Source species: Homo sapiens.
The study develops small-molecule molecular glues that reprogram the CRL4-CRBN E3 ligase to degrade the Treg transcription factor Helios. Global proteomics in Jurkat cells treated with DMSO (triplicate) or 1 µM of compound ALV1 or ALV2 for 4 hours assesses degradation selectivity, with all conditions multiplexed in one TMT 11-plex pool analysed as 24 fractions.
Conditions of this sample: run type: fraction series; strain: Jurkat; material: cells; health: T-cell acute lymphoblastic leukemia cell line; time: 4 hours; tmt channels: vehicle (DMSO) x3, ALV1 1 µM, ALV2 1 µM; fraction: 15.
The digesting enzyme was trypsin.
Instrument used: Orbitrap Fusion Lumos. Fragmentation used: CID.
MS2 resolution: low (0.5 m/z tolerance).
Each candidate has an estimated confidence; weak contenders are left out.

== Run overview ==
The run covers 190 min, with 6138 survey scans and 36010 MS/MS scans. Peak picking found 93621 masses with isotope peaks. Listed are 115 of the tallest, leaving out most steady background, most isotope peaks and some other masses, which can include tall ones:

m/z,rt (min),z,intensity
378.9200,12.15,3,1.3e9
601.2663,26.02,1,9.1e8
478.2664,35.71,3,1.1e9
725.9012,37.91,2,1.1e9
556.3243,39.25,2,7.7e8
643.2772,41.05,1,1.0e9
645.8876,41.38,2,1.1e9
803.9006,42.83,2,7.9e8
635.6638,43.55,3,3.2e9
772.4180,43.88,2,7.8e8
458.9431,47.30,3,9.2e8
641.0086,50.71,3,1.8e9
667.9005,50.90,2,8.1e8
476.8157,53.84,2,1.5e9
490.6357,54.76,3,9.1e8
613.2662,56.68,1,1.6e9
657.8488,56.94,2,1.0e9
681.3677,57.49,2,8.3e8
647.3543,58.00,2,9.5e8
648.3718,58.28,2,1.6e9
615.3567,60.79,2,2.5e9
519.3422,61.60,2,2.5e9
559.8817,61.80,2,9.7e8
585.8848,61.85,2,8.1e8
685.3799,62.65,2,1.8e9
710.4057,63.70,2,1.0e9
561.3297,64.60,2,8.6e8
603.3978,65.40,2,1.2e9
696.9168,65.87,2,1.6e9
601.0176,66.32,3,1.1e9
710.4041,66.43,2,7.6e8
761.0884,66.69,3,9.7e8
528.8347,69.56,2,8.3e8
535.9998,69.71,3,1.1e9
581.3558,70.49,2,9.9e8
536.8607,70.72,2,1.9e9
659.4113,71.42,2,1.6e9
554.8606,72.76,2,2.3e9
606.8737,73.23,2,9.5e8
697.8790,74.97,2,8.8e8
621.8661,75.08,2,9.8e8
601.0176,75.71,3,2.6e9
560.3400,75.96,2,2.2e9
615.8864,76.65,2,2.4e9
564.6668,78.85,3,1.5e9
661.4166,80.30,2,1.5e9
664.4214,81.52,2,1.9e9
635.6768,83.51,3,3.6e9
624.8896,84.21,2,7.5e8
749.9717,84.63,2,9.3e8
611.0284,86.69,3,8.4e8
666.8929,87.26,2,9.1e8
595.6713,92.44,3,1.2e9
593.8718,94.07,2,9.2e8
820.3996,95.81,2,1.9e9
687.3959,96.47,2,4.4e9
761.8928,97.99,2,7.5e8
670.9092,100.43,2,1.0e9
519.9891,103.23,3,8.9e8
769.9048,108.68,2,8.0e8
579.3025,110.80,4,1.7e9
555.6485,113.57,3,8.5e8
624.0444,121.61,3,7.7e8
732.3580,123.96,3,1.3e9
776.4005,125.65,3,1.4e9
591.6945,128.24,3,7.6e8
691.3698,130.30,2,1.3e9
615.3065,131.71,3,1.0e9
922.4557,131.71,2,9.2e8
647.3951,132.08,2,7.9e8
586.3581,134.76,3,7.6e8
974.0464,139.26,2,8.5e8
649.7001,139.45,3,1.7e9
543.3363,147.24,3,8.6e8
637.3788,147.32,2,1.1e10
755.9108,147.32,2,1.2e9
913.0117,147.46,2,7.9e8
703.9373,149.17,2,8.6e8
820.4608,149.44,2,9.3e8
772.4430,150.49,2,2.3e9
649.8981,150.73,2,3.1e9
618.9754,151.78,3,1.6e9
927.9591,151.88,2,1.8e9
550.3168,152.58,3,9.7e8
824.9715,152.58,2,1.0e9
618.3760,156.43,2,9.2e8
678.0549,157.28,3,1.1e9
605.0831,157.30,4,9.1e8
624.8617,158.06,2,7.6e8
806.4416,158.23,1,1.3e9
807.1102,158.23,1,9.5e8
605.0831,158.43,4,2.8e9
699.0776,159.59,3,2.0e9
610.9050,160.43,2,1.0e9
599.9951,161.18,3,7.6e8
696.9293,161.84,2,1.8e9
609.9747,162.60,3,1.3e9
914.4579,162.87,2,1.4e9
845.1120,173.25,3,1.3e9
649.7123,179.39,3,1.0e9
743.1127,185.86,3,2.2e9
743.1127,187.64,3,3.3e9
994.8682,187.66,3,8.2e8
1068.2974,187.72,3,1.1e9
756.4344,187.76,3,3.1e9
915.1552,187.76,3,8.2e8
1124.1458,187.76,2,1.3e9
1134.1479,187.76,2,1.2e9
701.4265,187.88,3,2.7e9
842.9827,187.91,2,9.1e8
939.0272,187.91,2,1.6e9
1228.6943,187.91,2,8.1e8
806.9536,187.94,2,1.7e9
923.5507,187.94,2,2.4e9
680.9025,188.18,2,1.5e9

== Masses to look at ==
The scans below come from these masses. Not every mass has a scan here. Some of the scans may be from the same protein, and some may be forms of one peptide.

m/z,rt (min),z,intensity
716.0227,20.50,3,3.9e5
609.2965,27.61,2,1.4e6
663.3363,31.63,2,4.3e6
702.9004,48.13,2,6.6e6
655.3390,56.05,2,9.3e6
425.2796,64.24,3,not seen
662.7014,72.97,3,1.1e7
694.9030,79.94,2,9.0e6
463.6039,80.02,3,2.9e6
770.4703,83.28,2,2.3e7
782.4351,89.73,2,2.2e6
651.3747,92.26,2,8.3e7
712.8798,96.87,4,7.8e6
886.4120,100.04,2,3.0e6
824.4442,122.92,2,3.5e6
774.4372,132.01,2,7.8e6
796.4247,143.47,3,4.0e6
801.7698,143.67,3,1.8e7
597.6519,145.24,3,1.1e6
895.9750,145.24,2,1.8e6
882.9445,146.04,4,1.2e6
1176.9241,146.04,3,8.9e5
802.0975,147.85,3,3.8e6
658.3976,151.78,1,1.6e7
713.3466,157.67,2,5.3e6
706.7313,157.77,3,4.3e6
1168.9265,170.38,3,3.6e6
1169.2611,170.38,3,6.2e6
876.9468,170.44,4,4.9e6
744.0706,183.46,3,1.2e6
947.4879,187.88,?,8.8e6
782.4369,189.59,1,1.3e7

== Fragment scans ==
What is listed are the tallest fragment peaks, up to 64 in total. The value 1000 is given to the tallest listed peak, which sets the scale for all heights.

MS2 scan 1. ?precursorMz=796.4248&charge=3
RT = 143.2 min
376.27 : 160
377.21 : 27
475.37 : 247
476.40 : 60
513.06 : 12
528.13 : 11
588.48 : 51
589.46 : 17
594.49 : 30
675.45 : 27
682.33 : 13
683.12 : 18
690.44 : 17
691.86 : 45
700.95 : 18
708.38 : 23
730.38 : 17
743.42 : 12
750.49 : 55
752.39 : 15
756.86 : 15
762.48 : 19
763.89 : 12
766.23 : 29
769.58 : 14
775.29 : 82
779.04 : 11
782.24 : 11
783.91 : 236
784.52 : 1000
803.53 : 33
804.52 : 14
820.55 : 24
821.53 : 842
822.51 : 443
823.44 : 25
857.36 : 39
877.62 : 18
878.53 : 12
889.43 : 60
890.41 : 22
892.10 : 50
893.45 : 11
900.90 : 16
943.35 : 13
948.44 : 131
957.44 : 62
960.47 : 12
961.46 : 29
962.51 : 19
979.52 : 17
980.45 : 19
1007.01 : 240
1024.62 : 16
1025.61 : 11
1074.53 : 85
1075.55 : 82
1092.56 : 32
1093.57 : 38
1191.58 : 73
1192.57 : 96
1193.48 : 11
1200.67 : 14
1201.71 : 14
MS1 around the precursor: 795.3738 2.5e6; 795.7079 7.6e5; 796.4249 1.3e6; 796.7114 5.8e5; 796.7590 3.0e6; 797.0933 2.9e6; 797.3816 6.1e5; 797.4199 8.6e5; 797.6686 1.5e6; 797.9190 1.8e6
Marked peaks:
b5	821.53
b5 isotope	822.51
y2	475.37
y12 2+	783.91
y1	376.27
b15-H2O 2+ or b15-NH3 2+	948.44
y12-H2O 2+ or y12-NH3 2+	775.29
y2 isotope	476.40
y3	588.48
b5-H2O	803.53
y8 2+	594.49
y1 isotope	377.21
y4	675.45
b4	708.38
y3 isotope	589.46
b5-H2O isotope	804.52
Hits: {"[TMT6plex]-YLDSIPPGQYM[Oxidation]DSSLVK[TMT6plex]": "confident, 99%"}
Source protein: Cyclin-dependent kinase 1 (CDK1, P06493)

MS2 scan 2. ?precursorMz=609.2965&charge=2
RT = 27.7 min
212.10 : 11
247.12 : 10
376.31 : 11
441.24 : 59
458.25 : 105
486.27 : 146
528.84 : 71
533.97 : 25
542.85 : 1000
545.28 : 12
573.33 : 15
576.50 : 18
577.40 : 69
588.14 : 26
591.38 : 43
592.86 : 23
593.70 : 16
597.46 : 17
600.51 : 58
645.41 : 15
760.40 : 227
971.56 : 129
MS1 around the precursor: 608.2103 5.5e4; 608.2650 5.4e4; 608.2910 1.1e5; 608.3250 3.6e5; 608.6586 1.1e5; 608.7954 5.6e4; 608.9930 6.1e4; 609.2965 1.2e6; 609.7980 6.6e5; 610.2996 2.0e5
Marked peaks:
b6	760.40
b8	971.56
y4	458.25
y4-NH3	441.24
precursor-H2O 2+	600.51
b5	645.41
y2	247.12
Hits: {"[TMT6plex]-AAADSDPNLD": "probable, 85%"}
Source protein: Zinc finger protein-like 1 (ZFPL1, O95159)

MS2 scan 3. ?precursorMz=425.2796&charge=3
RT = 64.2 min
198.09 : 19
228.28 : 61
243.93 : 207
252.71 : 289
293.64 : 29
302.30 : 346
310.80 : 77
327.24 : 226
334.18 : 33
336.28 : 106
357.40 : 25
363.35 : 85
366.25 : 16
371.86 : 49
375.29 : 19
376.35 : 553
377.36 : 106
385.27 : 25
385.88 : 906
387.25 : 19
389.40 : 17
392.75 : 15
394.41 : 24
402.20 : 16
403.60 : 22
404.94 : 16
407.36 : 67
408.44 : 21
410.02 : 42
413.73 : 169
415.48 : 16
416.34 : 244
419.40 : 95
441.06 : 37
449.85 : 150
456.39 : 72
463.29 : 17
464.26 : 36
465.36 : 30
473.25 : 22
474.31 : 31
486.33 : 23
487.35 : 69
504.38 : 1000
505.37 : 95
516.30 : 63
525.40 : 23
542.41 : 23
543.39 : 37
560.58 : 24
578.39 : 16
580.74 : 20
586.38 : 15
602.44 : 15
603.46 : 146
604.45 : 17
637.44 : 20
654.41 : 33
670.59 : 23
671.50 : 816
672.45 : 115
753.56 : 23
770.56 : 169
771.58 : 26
Marked peaks:
y2	504.38
b5 2+	385.88
b4	671.50
y1	376.35
y3 2+	302.30
y2 2+	252.71
b4-H2O 2+	327.24
b5	770.56
b6 2+	449.85
y3	603.46
b4 isotope	672.45
b4 2+	336.28
y1 isotope	377.36
precursor-H2O 3+	419.40
y2 isotope	505.37
b2	456.39
y2-NH3	487.35
y5 2+	410.02
b3	543.39
b4-NH3	654.41
b5 isotope	771.58
y2-H2O	486.33
b5-NH3	753.56
b3-H2O	525.40
y3 isotope	604.45
Hits: {"[TMT6plex]-LISQVQK[TMT6plex]": "confident, 98%"}
Source protein: Condensin-2 complex subunit D3 (NCAPD3, P42695)

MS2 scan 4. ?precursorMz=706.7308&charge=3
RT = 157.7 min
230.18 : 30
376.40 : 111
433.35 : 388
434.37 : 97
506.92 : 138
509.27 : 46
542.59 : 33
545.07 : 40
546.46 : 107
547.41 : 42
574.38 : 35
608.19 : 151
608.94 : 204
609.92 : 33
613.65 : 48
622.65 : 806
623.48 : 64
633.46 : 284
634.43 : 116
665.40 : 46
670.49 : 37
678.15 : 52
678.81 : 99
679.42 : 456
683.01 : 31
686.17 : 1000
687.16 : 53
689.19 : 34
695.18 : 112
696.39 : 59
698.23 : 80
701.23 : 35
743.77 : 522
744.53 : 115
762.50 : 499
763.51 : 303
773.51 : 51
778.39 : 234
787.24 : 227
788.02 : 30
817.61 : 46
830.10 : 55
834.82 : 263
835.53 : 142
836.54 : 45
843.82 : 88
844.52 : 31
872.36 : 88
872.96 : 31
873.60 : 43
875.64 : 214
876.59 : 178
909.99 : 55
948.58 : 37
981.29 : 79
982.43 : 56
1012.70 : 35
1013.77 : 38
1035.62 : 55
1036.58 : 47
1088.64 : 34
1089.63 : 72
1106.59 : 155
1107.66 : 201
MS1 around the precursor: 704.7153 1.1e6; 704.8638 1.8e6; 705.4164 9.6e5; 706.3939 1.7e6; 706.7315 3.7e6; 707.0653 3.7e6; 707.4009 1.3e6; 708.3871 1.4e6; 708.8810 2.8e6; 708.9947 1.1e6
Marked peaks:
b9 2+	622.65
b11 2+	743.77
y5	762.50
y2	433.35
y5 isotope	763.51
y4	633.46
b12 2+	787.24
y6	875.64
b8	1106.59
b5	835.53
y7 2+	506.92
y4 isotope	634.43
y1	376.40
y3	546.46
b10 2+	678.81
y2 isotope	434.37
b13 2+	843.82
b14 2+	872.36
b8-NH3	1089.63
b7	1035.62
b5 isotope	836.54
y3 isotope	547.41
b6	948.58
b3	574.38
y7	1012.70
b8-H2O	1088.64
y8 2+	542.59
Hits: {"[TMT6plex]-AIC[Carbamidomethyl]FNLSAHIESLGK[TMT6plex]": "confident, 99%"}
Source protein: Zinc finger protein AEBP2 (AEBP2, Q6ZN18)

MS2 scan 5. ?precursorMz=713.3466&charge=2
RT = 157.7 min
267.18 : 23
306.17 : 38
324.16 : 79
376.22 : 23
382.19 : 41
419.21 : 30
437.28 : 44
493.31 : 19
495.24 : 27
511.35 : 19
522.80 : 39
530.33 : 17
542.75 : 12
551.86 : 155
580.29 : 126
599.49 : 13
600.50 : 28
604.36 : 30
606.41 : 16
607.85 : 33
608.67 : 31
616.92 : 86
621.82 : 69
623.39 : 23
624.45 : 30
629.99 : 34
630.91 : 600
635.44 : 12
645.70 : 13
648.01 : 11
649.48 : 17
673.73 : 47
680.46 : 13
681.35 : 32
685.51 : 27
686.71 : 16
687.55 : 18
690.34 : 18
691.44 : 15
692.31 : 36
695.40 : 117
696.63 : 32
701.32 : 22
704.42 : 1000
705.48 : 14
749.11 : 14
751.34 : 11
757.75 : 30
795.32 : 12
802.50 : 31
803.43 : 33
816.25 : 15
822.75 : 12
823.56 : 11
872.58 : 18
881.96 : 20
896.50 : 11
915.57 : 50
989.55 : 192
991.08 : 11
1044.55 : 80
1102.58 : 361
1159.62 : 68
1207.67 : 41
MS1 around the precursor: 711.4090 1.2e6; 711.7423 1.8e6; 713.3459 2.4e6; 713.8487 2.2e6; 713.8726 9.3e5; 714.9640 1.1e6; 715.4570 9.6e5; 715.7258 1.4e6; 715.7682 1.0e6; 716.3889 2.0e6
Marked peaks:
precursor-H2O 2+	704.42
b8	1102.58
b7	989.55
y3	324.16
b9	1159.62
y4	437.28
y3-H2O	306.17
b6	803.43
y4-H2O	419.21
y2	267.18
y5	623.39
Hits: {"[TMT6plex]-QGDTGDWIGTF": "confident, 99%"}
Source protein: Serine-threonine kinase receptor-associated protein (STRAP, Q9Y3F4)

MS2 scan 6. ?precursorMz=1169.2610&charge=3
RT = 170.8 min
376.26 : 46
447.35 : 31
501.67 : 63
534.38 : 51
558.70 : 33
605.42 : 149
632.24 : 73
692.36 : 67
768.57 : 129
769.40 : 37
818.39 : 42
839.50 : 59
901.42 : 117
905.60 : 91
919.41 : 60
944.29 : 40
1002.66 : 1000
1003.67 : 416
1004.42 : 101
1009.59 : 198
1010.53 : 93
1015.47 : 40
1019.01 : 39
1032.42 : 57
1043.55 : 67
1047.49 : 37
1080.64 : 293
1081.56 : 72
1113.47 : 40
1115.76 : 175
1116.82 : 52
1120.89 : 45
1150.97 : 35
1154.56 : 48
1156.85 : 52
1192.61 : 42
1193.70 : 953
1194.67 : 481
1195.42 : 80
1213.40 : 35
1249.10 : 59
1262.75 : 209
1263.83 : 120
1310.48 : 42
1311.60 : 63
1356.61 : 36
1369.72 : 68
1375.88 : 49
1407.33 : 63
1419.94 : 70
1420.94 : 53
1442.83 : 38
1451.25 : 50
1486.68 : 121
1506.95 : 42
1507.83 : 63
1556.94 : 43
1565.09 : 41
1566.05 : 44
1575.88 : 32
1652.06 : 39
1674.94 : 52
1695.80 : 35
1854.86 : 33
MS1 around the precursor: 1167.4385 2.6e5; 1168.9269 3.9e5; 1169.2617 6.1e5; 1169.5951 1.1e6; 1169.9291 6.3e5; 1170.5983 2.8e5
Marked peaks:
y7	1002.66
b9	1193.70
b9 isotope	1194.67
y7 isotope	1003.67
b8	1080.64
y9	1262.75
b7	1009.59
y8	1115.76
y4	605.42
y5	768.57
b25 2+	1486.68
y9 isotope	1263.83
b7 isotope	1010.53
y6	905.60
b8 isotope	1081.56
b11	1419.94
y17 2+	1043.55
b4	692.36
y24 2+	1407.33
b11 isotope	1420.94
y19 2+	1156.85
y8 isotope	1116.82
y3	534.38
y10	1375.88
b12	1506.95
y5 isotope	769.40
y20 2+	1213.40
b15	1854.86
b13-H2O	1575.88
y2	447.35
Hits: {"[TMT6plex]-LGYETTDALPESSTC[Carbamidomethyl]SSTLFLPHYASAK[TMT6plex] selected as M+1": "confident, 99%"}
Source protein: E3 ubiquitin-protein ligase HECTD3 (HECTD3, Q5T447)

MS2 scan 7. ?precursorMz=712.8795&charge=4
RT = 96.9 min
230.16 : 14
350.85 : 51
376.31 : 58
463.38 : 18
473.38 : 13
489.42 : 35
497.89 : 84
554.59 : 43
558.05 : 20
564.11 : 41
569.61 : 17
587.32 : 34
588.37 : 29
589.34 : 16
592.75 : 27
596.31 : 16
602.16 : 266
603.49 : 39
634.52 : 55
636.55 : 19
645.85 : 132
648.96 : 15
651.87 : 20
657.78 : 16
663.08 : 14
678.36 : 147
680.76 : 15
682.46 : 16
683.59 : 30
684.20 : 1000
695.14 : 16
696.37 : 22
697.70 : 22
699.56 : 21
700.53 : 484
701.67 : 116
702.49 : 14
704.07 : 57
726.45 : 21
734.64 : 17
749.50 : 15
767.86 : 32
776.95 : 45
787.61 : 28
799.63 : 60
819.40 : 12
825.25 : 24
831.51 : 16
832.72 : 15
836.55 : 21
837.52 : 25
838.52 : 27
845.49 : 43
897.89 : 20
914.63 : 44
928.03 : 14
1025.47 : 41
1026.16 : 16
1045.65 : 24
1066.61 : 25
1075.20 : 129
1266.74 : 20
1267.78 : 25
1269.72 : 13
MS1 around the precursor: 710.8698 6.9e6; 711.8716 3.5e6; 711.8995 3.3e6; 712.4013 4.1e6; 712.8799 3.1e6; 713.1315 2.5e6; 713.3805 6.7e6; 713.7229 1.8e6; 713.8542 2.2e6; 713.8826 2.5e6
Marked peaks:
b13 3+	684.20
y4	700.53
b11 3+	602.16
b13-H2O 3+ or b13-NH3 3+	678.36
b12 3+	645.85
b14 2+	1075.20
y4 isotope	701.67
b4 2+	497.89
y5	799.63
y1	376.31
b6 2+	634.52
y4 2+	350.85
b9 2+	776.95
y6	914.63
b10 2+	845.49
b5 2+	554.59
b13 2+	1025.47
y3	603.49
y2	489.42
b6	1267.78
y7	1045.65
y10 2+	699.56
b8 2+	726.45
b10-H2O 2+	836.55
Hits: {"[TMT6plex]-K[TMT6plex]YEDIC[Carbamidomethyl]PSTHNMDVPNIK[TMT6plex]": "confident, 99%"}
Source protein: Eukaryotic translation initiation factor 5A-1 (EIF5A, P63241) (or a close relative)

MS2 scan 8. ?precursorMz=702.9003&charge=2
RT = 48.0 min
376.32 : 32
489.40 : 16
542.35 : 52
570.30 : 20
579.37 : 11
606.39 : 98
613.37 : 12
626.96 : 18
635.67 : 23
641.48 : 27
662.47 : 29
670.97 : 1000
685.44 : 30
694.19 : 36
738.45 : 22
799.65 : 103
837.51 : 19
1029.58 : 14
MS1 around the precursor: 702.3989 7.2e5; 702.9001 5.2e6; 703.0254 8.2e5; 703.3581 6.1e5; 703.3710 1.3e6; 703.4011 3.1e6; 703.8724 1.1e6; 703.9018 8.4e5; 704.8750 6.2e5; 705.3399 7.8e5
Against scan 7, the neutral mass is about 1443.70 Da lighter. Recurring here: that scan's y1, y2 and y5.
Marked peaks:
y5	799.65
b3	606.39
y1	376.32
y2	489.40
b7	1029.58
Hits: {"[TMT6plex]-NM[Oxidation]DVPNIK[TMT6plex]": "possible, 60%"}
Source protein: Eukaryotic translation initiation factor 5A-1 (EIF5A, P63241) (or a close relative), if the peptide is right

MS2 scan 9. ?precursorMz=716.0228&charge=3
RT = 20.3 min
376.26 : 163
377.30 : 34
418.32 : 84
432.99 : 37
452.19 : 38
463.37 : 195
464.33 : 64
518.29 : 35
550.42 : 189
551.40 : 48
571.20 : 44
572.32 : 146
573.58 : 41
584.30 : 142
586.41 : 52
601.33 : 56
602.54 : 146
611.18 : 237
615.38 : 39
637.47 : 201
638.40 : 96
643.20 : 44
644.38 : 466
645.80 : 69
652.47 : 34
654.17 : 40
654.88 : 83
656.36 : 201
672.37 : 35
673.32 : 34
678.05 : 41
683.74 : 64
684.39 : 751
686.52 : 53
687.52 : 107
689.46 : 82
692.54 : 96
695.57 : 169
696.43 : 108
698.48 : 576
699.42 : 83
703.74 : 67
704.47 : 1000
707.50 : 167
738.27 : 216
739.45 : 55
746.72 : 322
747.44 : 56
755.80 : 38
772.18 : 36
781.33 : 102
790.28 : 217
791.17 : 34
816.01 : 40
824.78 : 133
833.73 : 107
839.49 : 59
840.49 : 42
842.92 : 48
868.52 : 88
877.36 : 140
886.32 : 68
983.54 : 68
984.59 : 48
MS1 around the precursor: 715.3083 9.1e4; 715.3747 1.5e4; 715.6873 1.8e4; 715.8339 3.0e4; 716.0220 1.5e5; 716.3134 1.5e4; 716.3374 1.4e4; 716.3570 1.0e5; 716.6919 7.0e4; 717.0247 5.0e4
Marked peaks:
b13-H2O 2+	746.72
b10 2+	611.18
y4	637.47
y2	463.37
y3	550.42
y1	376.26
y13 2+	781.33
y4 isotope	638.40
b2	418.32
a5	689.46
y8	983.54
y2 isotope	464.33
y6	839.49
b4	586.41
y8 isotope	984.59
y3 isotope	551.40
b8 2+	518.29
y1 isotope	377.30
Hits: {"[TMT6plex]-STPAMM[Oxidation]NGQGSTTSSSK[TMT6plex]": "possible, 50%", "[TMT6plex]-STPAM[Oxidation]MNGQGSTTSSSK[TMT6plex]": "possible, 40%"}
Source protein: Zinc finger protein AEBP2 (AEBP2, Q6ZN18)

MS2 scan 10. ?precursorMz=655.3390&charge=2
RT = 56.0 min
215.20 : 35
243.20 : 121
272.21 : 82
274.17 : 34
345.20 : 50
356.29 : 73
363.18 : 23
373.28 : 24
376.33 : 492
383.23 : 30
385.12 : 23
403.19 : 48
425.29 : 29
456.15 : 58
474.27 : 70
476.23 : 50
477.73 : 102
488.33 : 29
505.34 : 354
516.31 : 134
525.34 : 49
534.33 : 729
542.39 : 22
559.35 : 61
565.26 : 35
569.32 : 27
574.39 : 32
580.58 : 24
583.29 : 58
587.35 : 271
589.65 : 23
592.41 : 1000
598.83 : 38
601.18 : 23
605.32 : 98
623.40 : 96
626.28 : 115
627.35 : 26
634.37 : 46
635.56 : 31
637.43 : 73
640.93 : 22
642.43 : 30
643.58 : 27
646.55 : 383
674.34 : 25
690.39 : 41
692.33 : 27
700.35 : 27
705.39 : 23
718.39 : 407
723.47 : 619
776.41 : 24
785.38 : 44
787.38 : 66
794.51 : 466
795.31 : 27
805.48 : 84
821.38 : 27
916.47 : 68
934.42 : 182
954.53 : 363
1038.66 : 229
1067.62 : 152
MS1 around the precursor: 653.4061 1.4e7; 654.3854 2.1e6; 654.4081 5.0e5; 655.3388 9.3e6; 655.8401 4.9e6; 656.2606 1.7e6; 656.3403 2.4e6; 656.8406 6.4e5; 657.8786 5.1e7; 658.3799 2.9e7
Marked peaks:
y3	592.41
y7 2+	534.33
y4	723.47
y1	376.33
y5	794.51
b6	718.39
precursor-H2O 2+	646.55
y6	954.53
y2	505.34
b5	587.35
b8	934.42
y7	1067.62
b4	516.31
b2	243.20
y6 2+	477.73
b7	805.48
b3	356.29
b8-H2O	916.47
b7-H2O	787.38
a5	559.35
a6	690.39
y8 2+	598.83
a2	215.20
y3-H2O	574.39
b6-H2O	700.35
b5-H2O	569.32
y5-H2O	776.41
y4-H2O	705.39
Hits: {"IELC[Carbamidomethyl]AMSEK[TMT6plex]": "confident, 99%"}
Source protein: SWI/SNF-related matrix-associated actin-dependent regulator of chromatin subfamily A containing DEAD/H box 1 (SMARCAD1, Q9H4L7)

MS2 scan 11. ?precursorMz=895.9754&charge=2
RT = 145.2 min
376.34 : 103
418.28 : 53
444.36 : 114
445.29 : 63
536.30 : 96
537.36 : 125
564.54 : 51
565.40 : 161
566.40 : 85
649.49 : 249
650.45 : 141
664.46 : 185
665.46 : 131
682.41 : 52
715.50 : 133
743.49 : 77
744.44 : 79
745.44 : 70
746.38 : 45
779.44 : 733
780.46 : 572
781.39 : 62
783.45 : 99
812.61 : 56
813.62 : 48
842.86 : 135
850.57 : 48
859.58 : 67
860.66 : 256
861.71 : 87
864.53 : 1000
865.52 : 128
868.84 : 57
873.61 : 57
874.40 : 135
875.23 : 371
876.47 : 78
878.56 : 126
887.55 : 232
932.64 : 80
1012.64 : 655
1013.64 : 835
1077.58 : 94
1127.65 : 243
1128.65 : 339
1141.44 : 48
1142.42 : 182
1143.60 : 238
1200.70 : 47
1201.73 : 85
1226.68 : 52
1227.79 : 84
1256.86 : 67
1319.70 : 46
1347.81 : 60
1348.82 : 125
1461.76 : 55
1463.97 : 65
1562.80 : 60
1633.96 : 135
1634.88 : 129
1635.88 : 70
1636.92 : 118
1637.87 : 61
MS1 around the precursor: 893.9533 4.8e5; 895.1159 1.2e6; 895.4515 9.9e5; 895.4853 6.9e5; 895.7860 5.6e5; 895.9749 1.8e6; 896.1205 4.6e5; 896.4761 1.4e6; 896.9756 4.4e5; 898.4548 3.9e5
Marked peaks:
b5	779.44
y6	1012.64
y3	649.49
y7	1127.65
b4	664.46
b3	565.40
y5	865.52
a3	537.36
y1	376.34
y2	536.30
b2	418.28
y8	1226.68
y7 2+	564.54
Hits: {"[TMT6plex]-TSFVN[Deamidated]FTDIC[Carbamidomethyl]K[TMT6plex]": "confident, 99%"}
Source protein: Eukaryotic translation initiation factor 2 subunit 2 (EIF2S2, P20042)

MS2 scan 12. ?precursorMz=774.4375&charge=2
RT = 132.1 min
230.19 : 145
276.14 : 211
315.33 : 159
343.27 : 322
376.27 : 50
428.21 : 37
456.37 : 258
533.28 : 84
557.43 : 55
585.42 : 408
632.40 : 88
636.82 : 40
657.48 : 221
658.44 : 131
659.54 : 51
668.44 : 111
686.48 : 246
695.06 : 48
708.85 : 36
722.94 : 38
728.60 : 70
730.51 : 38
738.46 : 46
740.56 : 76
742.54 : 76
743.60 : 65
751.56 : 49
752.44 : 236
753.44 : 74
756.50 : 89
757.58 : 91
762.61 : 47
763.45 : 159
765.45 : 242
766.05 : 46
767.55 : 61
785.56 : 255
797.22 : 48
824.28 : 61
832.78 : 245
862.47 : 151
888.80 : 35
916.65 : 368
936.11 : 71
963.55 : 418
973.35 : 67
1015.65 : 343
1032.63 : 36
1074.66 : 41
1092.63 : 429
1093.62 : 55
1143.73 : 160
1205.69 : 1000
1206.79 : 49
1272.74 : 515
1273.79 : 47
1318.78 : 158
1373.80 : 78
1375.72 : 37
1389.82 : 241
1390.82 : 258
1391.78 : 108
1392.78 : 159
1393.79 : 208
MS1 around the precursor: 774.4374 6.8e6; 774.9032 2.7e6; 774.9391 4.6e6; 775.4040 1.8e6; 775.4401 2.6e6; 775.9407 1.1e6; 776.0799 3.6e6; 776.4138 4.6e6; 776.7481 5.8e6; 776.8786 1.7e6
Marked peaks:
y10	1205.69
b9	1272.74
y9	1092.63
y8	963.55
b3	585.42
b6	916.65
b7	1015.65
b1	343.27
b2	456.37
b5	785.56
b4	686.48
precursor-H2O 2+	765.45
y2	276.14
b8	1143.73
a1	315.33
y6	763.45
y7	862.47
b4-H2O	668.44
a5	757.58
y5	632.40
y4	533.28
b10	1373.80
b5-H2O	767.55
a3	557.43
y9 isotope	1093.62
y10 isotope	1206.79
b9 isotope	1273.79
y9-H2O	1074.66
Hits: {"[TMT6plex]-ILETVMVQETR": "confident, 99%"}
Source protein: Retinoblastoma-like protein 1 (RBL1, P28749)

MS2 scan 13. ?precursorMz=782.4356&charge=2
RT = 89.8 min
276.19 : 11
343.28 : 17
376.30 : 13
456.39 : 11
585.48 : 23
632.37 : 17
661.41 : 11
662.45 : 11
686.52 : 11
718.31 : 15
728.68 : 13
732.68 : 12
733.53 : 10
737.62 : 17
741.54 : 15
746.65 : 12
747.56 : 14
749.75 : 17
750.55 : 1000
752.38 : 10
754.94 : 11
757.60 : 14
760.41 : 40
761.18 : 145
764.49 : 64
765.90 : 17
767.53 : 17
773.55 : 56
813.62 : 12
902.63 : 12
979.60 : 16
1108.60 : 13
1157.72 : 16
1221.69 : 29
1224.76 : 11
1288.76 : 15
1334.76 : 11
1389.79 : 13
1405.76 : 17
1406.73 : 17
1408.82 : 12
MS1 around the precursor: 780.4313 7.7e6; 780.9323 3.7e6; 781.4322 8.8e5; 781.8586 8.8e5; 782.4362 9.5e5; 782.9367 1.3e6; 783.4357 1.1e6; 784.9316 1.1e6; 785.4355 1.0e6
Marked peaks:
precursor-H2O 2+	773.55
y10	1221.69
b3	585.48
Hits: {"[TMT6plex]-ILETVM[Oxidation]VQETR": "confident, 99%"}
Source protein: Retinoblastoma-like protein 1 (RBL1, P28749)

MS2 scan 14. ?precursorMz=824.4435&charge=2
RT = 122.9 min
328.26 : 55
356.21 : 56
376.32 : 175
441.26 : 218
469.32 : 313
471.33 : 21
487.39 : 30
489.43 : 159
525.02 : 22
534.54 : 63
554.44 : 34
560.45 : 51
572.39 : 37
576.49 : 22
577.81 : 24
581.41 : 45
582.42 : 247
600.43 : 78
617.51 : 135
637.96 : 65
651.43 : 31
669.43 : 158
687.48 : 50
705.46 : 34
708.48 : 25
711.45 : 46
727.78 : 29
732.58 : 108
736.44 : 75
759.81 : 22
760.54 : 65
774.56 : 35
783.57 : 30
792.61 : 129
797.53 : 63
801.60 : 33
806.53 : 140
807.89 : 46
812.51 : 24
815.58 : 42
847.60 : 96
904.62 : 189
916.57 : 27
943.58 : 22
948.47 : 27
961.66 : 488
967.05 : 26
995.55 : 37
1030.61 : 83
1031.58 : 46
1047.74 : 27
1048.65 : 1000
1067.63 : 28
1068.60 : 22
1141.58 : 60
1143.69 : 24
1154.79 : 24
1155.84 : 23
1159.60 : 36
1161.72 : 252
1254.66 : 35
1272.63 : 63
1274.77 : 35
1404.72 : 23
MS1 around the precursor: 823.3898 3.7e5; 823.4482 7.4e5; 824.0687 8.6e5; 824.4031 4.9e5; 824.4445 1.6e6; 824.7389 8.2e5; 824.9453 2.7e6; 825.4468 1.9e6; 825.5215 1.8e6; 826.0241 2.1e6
Marked peaks:
y9	1048.65
y8	961.66
b4-H2O	469.32
y10	1161.72
b5-H2O	582.42
y7	904.62
y1	376.32
y2	489.43
b6-H2O	669.43
y4	617.51
y5	732.58
y6	847.60
y9-H2O	1030.61
y11 2+	637.96
b13	1272.63
b12-H2O	1141.58
b3-H2O	356.21
y3	560.45
b6	687.48
y12 2+	711.45
y10 2+	581.41
precursor-H2O 2+	815.58
a5	572.39
b12	1159.60
b13-H2O	1254.66
y11	1274.77
b8	801.60
b4	487.39
b8-H2O	783.57
b9	916.57
y10-H2O	1143.69
y8-H2O	943.58
y9 2+	525.02
Hits: {"EPFLLSGGDDGALK[TMT6plex]": "confident, 99%"}
Source protein: Glutamate-rich WD repeat-containing protein 1 (GRWD1, Q9BQ67)

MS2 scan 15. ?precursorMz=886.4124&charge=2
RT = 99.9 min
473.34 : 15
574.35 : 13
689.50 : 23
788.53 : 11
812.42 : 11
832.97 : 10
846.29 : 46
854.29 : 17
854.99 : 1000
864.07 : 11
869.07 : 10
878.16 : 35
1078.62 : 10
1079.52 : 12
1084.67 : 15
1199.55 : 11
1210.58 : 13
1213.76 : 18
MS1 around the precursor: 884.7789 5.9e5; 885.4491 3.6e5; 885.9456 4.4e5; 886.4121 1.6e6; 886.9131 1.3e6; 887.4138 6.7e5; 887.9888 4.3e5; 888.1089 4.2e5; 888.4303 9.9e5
Marked peaks: none
Hits: {"[TMT6plex]-NTEMC[Carbamidomethyl]NVM[Oxidation]MQLR": "unlikely, 30%", "[TMT6plex]-NTEMC[Carbamidomethyl]NVMM[Oxidation]QLR": "unlikely, 25%"}
Source protein: SWI/SNF-related matrix-associated actin-dependent regulator of chromatin subfamily A containing DEAD/H box 1 (SMARCAD1, Q9H4L7), if the peptide is right

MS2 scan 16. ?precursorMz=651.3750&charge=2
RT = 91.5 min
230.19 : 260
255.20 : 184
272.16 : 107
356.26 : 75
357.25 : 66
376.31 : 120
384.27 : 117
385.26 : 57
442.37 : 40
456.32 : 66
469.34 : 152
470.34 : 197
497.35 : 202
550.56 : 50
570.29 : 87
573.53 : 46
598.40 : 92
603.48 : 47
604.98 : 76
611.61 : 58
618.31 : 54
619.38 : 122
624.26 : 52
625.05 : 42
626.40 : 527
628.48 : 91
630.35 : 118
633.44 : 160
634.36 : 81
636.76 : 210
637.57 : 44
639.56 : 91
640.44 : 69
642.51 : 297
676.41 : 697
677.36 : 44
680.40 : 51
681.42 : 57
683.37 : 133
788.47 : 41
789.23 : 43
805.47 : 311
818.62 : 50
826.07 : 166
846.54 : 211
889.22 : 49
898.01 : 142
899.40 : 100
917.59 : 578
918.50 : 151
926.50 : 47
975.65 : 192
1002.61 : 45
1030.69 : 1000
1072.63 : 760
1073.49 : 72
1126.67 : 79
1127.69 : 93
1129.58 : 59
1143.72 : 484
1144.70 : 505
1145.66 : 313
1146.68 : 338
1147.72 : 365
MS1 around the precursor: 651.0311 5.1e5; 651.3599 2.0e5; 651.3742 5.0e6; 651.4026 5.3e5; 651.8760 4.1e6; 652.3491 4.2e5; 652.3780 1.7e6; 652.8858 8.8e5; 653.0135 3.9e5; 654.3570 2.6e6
Marked peaks:
b8	1030.69
y6	676.41
b7	917.59
b4	626.40
y7	805.47
precursor-H2O 2+	642.51
b6	846.54
b3	497.35
y9	975.65
y2-NH3	255.20
a3	469.34
y8	918.50
b5	683.37
y5	619.38
b2	384.27
y2	272.16
b9	1127.69
a4	598.40
a2	356.26
y4	456.32
y3	385.26
a8	1002.61
y6 isotope	677.36
y7-NH3	788.47
Hits: {"[TMT6plex]-PGLEGYALPR": "confident, 99%"}
Source protein: DNA replication licensing factor MCM5 (MCM5, P33992)

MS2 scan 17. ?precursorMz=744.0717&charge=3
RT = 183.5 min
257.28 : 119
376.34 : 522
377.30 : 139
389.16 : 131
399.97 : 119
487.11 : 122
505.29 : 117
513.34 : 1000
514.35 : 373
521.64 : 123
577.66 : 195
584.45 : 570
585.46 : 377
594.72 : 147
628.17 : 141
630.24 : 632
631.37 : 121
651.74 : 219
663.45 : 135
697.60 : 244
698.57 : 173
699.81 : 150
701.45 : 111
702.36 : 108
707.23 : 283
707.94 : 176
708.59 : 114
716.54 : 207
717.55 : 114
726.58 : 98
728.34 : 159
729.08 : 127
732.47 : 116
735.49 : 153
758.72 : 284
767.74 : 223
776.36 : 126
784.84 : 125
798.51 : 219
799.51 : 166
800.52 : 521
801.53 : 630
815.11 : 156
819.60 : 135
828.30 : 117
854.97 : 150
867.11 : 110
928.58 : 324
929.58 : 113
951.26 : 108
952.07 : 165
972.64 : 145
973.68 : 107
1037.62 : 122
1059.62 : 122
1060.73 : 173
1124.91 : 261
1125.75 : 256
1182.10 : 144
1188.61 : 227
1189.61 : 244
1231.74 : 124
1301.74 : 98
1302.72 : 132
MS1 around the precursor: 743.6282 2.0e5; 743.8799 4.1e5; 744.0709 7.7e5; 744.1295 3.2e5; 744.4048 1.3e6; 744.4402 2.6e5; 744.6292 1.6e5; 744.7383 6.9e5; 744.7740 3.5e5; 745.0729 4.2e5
Marked peaks:
y2	513.34
b3	630.24
y3	584.45
y1	376.34
b5	800.52
y2 isotope	514.35
y4	697.60
b9	1188.61
b12 2+	767.74
y5	798.51
b13-H2O 2+	815.11
y1 isotope	377.30
b8	1059.62
b3 isotope	631.37
y2 2+	257.28
y5 2+	399.97
y6	929.58
b4	701.45
b10	1301.74
Hits: {"[TMT6plex]-VWDAVSGDELMTLAHK[TMT6plex]": "confident, 99%"}
Source protein: Serine-threonine kinase receptor-associated protein (STRAP, Q9Y3F4)

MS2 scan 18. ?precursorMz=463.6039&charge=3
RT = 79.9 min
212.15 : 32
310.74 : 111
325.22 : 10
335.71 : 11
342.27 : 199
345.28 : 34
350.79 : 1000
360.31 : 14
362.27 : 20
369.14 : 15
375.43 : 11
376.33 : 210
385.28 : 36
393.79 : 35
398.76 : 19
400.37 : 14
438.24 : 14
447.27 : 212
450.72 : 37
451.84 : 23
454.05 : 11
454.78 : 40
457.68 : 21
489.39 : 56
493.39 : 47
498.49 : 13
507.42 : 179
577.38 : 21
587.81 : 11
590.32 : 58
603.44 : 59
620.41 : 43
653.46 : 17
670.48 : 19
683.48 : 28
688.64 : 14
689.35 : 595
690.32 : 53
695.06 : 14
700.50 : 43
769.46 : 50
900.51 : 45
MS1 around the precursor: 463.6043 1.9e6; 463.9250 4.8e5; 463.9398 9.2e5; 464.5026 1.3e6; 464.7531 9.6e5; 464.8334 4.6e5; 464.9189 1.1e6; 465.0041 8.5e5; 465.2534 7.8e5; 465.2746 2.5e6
Relative to scan 7, this peptide measures about 1459.70 Da lighter. Shared peaks include that scan's y1, y2, y3, y4 and y4 2+. Shifted by that mass, divided by the ion's charge: scan 7's b14 2+ to 345.28 (b4 2+ here).
Marked peaks:
y4 2+	350.79
b4	689.35
a2	447.27
y1	376.33
b7 2+	507.42
y3	603.44
b3	590.32
y2	489.39
b4 isotope	690.32
b5-NH3	769.46
b6	900.51
y4	700.50
b6 2+	450.72
b5 2+	393.79
b4 2+	345.28
y4-NH3	683.48
Hits: {"[TMT6plex]-NMDVPNIK[TMT6plex]": "confident, 99%"}
Source protein: Eukaryotic translation initiation factor 5A-1 (EIF5A, P63241) (or a close relative)

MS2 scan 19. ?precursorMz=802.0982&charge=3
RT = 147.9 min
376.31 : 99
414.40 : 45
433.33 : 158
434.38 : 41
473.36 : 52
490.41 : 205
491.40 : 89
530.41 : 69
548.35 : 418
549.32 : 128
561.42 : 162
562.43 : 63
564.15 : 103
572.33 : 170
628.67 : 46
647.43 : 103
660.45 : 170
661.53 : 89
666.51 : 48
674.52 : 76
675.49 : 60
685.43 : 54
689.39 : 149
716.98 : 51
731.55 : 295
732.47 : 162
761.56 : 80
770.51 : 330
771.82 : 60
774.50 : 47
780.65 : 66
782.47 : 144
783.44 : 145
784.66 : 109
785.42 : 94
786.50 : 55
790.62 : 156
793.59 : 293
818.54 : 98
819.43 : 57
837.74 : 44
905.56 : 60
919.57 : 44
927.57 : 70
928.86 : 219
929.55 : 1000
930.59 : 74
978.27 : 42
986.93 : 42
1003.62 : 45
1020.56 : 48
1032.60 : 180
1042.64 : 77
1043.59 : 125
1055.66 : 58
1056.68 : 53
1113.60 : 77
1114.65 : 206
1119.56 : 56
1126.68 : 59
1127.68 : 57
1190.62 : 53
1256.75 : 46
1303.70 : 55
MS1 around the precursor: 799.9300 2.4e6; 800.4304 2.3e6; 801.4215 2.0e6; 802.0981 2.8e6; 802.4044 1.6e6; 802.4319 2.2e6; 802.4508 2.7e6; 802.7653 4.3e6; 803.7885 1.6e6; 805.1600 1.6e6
Marked peaks:
y3	548.35
b5	731.55
b16 2+	928.86
b4	660.45
b3	561.42
b5 isotope	732.47
y2	433.33
y3 isotope	549.32
b9 2+	564.15
y4	647.43
y1	376.31
y6	818.54
b4 isotope	661.53
y5	761.56
b7	927.57
y3-H2O	530.41
b3 isotope	562.43
y7	905.56
b9	1126.68
b8	1055.66
y6 isotope	819.43
y8	1020.56
y8-NH3	1003.62
y2 isotope	434.38
Hits: {"[TMT6plex]-FALVAPVQAEEDSGNVN[Deamidated]GK[TMT6plex]": "confident, 98%"}
Source protein: Histone-lysine N-methyltransferase NSD2 (NSD2, O96028)

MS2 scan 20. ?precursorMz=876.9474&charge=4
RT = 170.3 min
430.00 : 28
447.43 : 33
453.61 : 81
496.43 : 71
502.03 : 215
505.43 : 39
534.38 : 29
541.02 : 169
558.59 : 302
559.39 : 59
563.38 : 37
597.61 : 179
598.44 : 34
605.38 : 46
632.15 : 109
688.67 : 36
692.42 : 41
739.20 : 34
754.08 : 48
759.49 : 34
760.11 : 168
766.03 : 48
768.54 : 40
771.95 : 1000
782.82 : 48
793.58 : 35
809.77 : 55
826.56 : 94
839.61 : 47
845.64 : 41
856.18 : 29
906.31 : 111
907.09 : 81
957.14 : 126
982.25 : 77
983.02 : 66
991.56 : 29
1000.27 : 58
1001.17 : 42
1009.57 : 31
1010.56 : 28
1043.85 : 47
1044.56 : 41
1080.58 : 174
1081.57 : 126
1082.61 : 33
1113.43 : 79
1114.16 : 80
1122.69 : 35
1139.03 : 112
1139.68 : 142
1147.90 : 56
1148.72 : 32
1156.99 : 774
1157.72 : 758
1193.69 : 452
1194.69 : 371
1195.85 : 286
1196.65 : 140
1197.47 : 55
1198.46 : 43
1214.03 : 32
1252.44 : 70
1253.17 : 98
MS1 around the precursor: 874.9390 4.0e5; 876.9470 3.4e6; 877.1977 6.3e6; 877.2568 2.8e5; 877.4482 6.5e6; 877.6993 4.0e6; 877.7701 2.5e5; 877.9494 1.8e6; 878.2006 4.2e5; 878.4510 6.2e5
Marked peaks:
y19 2+	1156.99
b9	1193.69
b9 isotope	1194.69
y8 2+	558.59
y7 2+	502.03
b9 2+	597.61
b8	1080.58
b8 2+	541.02
b8 isotope	1081.57
y14 2+	906.31
y9 2+ or y15-H2O 3+	632.15
y6 2+	453.61
y4	605.38
b4	692.42
y5	768.54
b3	563.38
b5	793.58
y2	447.43
b7	1009.57
y3	534.38
Hits: {"[TMT6plex]-LGYETTDALPESSTC[Carbamidomethyl]SSTLFLPHYASAK[TMT6plex]": "confident, 99%"}
Source protein: E3 ubiquitin-protein ligase HECTD3 (HECTD3, Q5T447)

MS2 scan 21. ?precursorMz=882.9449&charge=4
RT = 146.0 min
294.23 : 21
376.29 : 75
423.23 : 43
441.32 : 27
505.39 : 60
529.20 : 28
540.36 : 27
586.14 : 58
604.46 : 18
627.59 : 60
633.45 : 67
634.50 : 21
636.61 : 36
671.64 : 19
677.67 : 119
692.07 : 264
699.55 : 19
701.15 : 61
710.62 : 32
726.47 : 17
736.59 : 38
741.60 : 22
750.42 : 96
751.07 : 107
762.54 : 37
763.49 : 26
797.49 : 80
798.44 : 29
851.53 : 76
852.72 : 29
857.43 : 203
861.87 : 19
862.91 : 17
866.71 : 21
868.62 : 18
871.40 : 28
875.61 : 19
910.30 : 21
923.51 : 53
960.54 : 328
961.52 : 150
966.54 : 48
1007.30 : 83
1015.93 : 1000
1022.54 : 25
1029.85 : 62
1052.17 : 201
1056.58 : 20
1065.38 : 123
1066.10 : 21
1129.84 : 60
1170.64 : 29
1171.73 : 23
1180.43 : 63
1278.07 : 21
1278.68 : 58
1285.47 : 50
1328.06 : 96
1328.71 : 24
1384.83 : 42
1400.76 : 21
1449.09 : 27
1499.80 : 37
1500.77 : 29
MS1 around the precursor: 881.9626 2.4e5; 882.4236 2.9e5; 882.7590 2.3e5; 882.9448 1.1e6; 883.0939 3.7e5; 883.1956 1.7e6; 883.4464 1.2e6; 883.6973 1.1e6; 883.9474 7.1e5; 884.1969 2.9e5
Marked peaks:
y16 2+	1015.93
b6	960.54
b10-H2O 2+	692.07
y21 3+	857.43
b6 isotope	961.52
y17 2+	1065.38
y16 3+	677.67
b11 2+	750.42
b22 2+	1328.06
y16-NH3 2+ or y25-H2O 3+	1007.30
b5	797.49
y1	376.29
y3	633.45
y18 2+	1129.84
y2	505.39
y4	762.54
b11	1499.80
b8	1170.64
b11 isotope	1500.77
b5 isotope	798.44
b8 isotope	1171.73
b21 2+	1278.07
y3 isotope	634.50
b10	1400.76
y5	875.61
b4	726.47
Hits: {"[TMT6plex]-DFYAAYPLTEVPNGSNEDRGEVLEQEK[TMT6plex]": "confident, 99%"}
Source protein: Polycomb group RING finger protein 2 (PCGF2, P35227)

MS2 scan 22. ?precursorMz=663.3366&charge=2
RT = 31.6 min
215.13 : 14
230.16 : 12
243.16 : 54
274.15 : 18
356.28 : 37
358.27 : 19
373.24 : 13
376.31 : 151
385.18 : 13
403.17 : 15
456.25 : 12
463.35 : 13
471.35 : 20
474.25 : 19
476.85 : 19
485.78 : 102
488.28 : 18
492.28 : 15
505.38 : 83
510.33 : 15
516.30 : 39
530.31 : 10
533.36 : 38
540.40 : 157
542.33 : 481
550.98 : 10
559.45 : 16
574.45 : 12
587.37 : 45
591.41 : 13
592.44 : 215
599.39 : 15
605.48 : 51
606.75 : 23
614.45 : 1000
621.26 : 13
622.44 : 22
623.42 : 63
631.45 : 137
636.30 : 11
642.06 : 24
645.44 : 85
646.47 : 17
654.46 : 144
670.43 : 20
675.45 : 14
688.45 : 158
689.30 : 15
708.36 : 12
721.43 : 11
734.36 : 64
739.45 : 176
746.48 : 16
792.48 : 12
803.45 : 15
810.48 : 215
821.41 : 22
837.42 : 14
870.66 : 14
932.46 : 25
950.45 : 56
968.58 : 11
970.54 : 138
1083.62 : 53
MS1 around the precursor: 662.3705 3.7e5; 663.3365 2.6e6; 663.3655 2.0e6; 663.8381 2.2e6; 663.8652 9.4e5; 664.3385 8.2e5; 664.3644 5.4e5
Against scan 10, this peptide measures about 16.00 Da heavier. The peaks in common include scan 10's b2, b3, b4, b5, y1, y2 and y3. Shifted by that mass: scan 10's b6 to 734.36, b7 to 821.41, b8 to 950.45, y4 to 739.45, y5 to 810.48.
Marked peaks:
y7 2+	542.33
y5	810.48
y3	592.44
y4	739.45
y1	376.31
precursor-H2O 2+	654.46
y6	970.54
y6 2+	485.78
y2	505.38
b6	734.36
b8	950.45
b2	243.16
y7	1083.62
b5	587.37
b4	516.30
y7-H2O 2+	533.36
b3	356.28
b8-H2O	932.46
y8 2+	606.75
b7	821.41
Hits: {"IELC[Carbamidomethyl]AM[Oxidation]SEK[TMT6plex]": "confident, 99%"}
Source protein: SWI/SNF-related matrix-associated actin-dependent regulator of chromatin subfamily A containing DEAD/H box 1 (SMARCAD1, Q9H4L7)

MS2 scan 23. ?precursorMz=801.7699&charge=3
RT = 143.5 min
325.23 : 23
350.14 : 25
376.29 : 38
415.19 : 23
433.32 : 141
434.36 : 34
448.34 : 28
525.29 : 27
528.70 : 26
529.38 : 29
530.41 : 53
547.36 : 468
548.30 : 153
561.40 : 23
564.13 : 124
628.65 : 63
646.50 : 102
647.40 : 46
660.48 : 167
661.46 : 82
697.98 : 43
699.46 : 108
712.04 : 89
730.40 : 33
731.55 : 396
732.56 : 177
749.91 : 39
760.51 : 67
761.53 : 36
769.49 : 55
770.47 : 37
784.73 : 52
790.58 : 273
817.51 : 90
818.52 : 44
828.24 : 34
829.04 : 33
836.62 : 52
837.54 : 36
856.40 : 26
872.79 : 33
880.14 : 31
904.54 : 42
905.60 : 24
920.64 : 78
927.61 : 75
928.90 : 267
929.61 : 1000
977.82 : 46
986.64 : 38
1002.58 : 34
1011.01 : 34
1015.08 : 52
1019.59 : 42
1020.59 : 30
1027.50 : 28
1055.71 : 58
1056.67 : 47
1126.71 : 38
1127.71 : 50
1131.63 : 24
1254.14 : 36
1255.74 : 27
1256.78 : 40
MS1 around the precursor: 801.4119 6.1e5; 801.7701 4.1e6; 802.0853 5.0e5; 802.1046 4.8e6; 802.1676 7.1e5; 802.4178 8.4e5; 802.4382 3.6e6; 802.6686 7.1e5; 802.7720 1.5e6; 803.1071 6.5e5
Against scan 19, the neutral mass is about 0.98 Da lighter. Shared peaks include that scan's b5, b7, b8, b9, b9 2+, b16 2+, y1 and y2.
Marked peaks:
y3	547.36
b5	731.55
b16 2+	928.90
b5 isotope	732.56
b4	660.48
y3 isotope	548.30
y2	433.32
b9 2+	564.13
y4	646.50
y6	817.51
b4 isotope	661.46
b7	927.61
y5	760.51
b8	1055.71
b8 isotope	1056.67
y4 isotope	647.40
y6 isotope	818.52
y7	904.54
y8	1019.59
b9	1126.71
y1	376.29
y5 isotope	761.53
y8-NH3	1002.58
y2 isotope	434.36
y8 isotope	1020.59
y3-H2O	529.38
b2	448.34
b10	1255.74
y7 isotope	905.60
y9-NH3	1131.63
b3	561.40
Hits: {"[TMT6plex]-FALVAPVQAEEDSGNVNGK[TMT6plex]": "confident, 99%"}
Source protein: Histone-lysine N-methyltransferase NSD2 (NSD2, O96028)

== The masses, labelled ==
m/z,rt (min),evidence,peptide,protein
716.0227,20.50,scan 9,[TMT6plex]-STPAMM[Oxidation]NGQGSTTSSSK[TMT6plex] (site uncertain),AEBP2
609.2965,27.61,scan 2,[TMT6plex]-AAADSDPNLD,ZFPL1
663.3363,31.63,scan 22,IELC[Carbamidomethyl]AM[Oxidation]SEK[TMT6plex],SMARCAD1
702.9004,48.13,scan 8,[TMT6plex]-NM[Oxidation]DVPNIK[TMT6plex] (uncertain),"EIF5A (or a close relative), if the peptide is right"
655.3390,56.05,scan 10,IELC[Carbamidomethyl]AMSEK[TMT6plex],SMARCAD1
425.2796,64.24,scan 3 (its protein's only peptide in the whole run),[TMT6plex]-LISQVQK[TMT6plex],NCAPD3 (rests on one peptide)
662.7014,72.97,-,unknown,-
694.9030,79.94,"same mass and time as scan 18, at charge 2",[TMT6plex]-NMDVPNIK[TMT6plex],EIF5A (or a close relative)
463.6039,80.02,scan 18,[TMT6plex]-NMDVPNIK[TMT6plex],EIF5A (or a close relative)
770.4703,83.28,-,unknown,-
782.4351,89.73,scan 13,[TMT6plex]-ILETVM[Oxidation]VQETR,RBL1
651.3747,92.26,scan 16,[TMT6plex]-PGLEGYALPR,MCM5
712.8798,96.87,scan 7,[TMT6plex]-K[TMT6plex]YEDIC[Carbamidomethyl]PSTHNMDVPNIK[TMT6plex],EIF5A (or a close relative)
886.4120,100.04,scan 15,[TMT6plex]-NTEMC[Carbamidomethyl]NVM[Oxidation]MQLR (only a guess),"SMARCAD1, if the peptide is right"
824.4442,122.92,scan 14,EPFLLSGGDDGALK[TMT6plex],GRWD1
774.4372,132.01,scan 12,[TMT6plex]-ILETVMVQETR,RBL1
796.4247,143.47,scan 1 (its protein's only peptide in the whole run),[TMT6plex]-YLDSIPPGQYM[Oxidation]DSSLVK[TMT6plex],CDK1 (rests on one peptide)
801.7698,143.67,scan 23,[TMT6plex]-FALVAPVQAEEDSGNVNGK[TMT6plex],NSD2
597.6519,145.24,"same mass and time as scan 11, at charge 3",[TMT6plex]-TSFVN[Deamidated]FTDIC[Carbamidomethyl]K[TMT6plex],EIF2S2
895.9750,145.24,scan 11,[TMT6plex]-TSFVN[Deamidated]FTDIC[Carbamidomethyl]K[TMT6plex],EIF2S2
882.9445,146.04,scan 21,[TMT6plex]-DFYAAYPLTEVPNGSNEDRGEVLEQEK[TMT6plex],PCGF2
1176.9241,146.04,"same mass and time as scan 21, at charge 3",[TMT6plex]-DFYAAYPLTEVPNGSNEDRGEVLEQEK[TMT6plex],PCGF2
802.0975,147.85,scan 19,[TMT6plex]-FALVAPVQAEEDSGNVN[Deamidated]GK[TMT6plex],NSD2
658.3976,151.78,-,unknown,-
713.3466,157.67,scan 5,[TMT6plex]-QGDTGDWIGTF,STRAP
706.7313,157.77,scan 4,[TMT6plex]-AIC[Carbamidomethyl]FNLSAHIESLGK[TMT6plex],AEBP2
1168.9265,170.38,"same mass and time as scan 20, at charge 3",[TMT6plex]-LGYETTDALPESSTC[Carbamidomethyl]SSTLFLPHYASAK[TMT6plex],HECTD3
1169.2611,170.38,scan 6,[TMT6plex]-LGYETTDALPESSTC[Carbamidomethyl]SSTLFLPHYASAK[TMT6plex] selected as M+1,HECTD3
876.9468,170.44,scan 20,[TMT6plex]-LGYETTDALPESSTC[Carbamidomethyl]SSTLFLPHYASAK[TMT6plex],HECTD3
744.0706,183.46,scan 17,[TMT6plex]-VWDAVSGDELMTLAHK[TMT6plex],STRAP
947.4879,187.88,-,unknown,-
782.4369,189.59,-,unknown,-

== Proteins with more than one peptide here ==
- Scans 4 and 9: 2 peptides of Zinc finger protein AEBP2 (AEBP2, Q6ZN18). These scans cover residues 241-257 and 410-424 of its 517 residues.
- Scans 5 and 17: 2 peptides of Serine-threonine kinase receptor-associated protein (STRAP, Q9Y3F4). These scans cover residues 45-55 and 85-100 of its 350 residues.
- Scans 7 and 18: 2 peptides of Eukaryotic translation initiation factor 5A-1 (EIF5A, P63241). These scans cover residues 68-85 of its 154 residues. Each could also come from a close relative. Scan 8 may belong here too.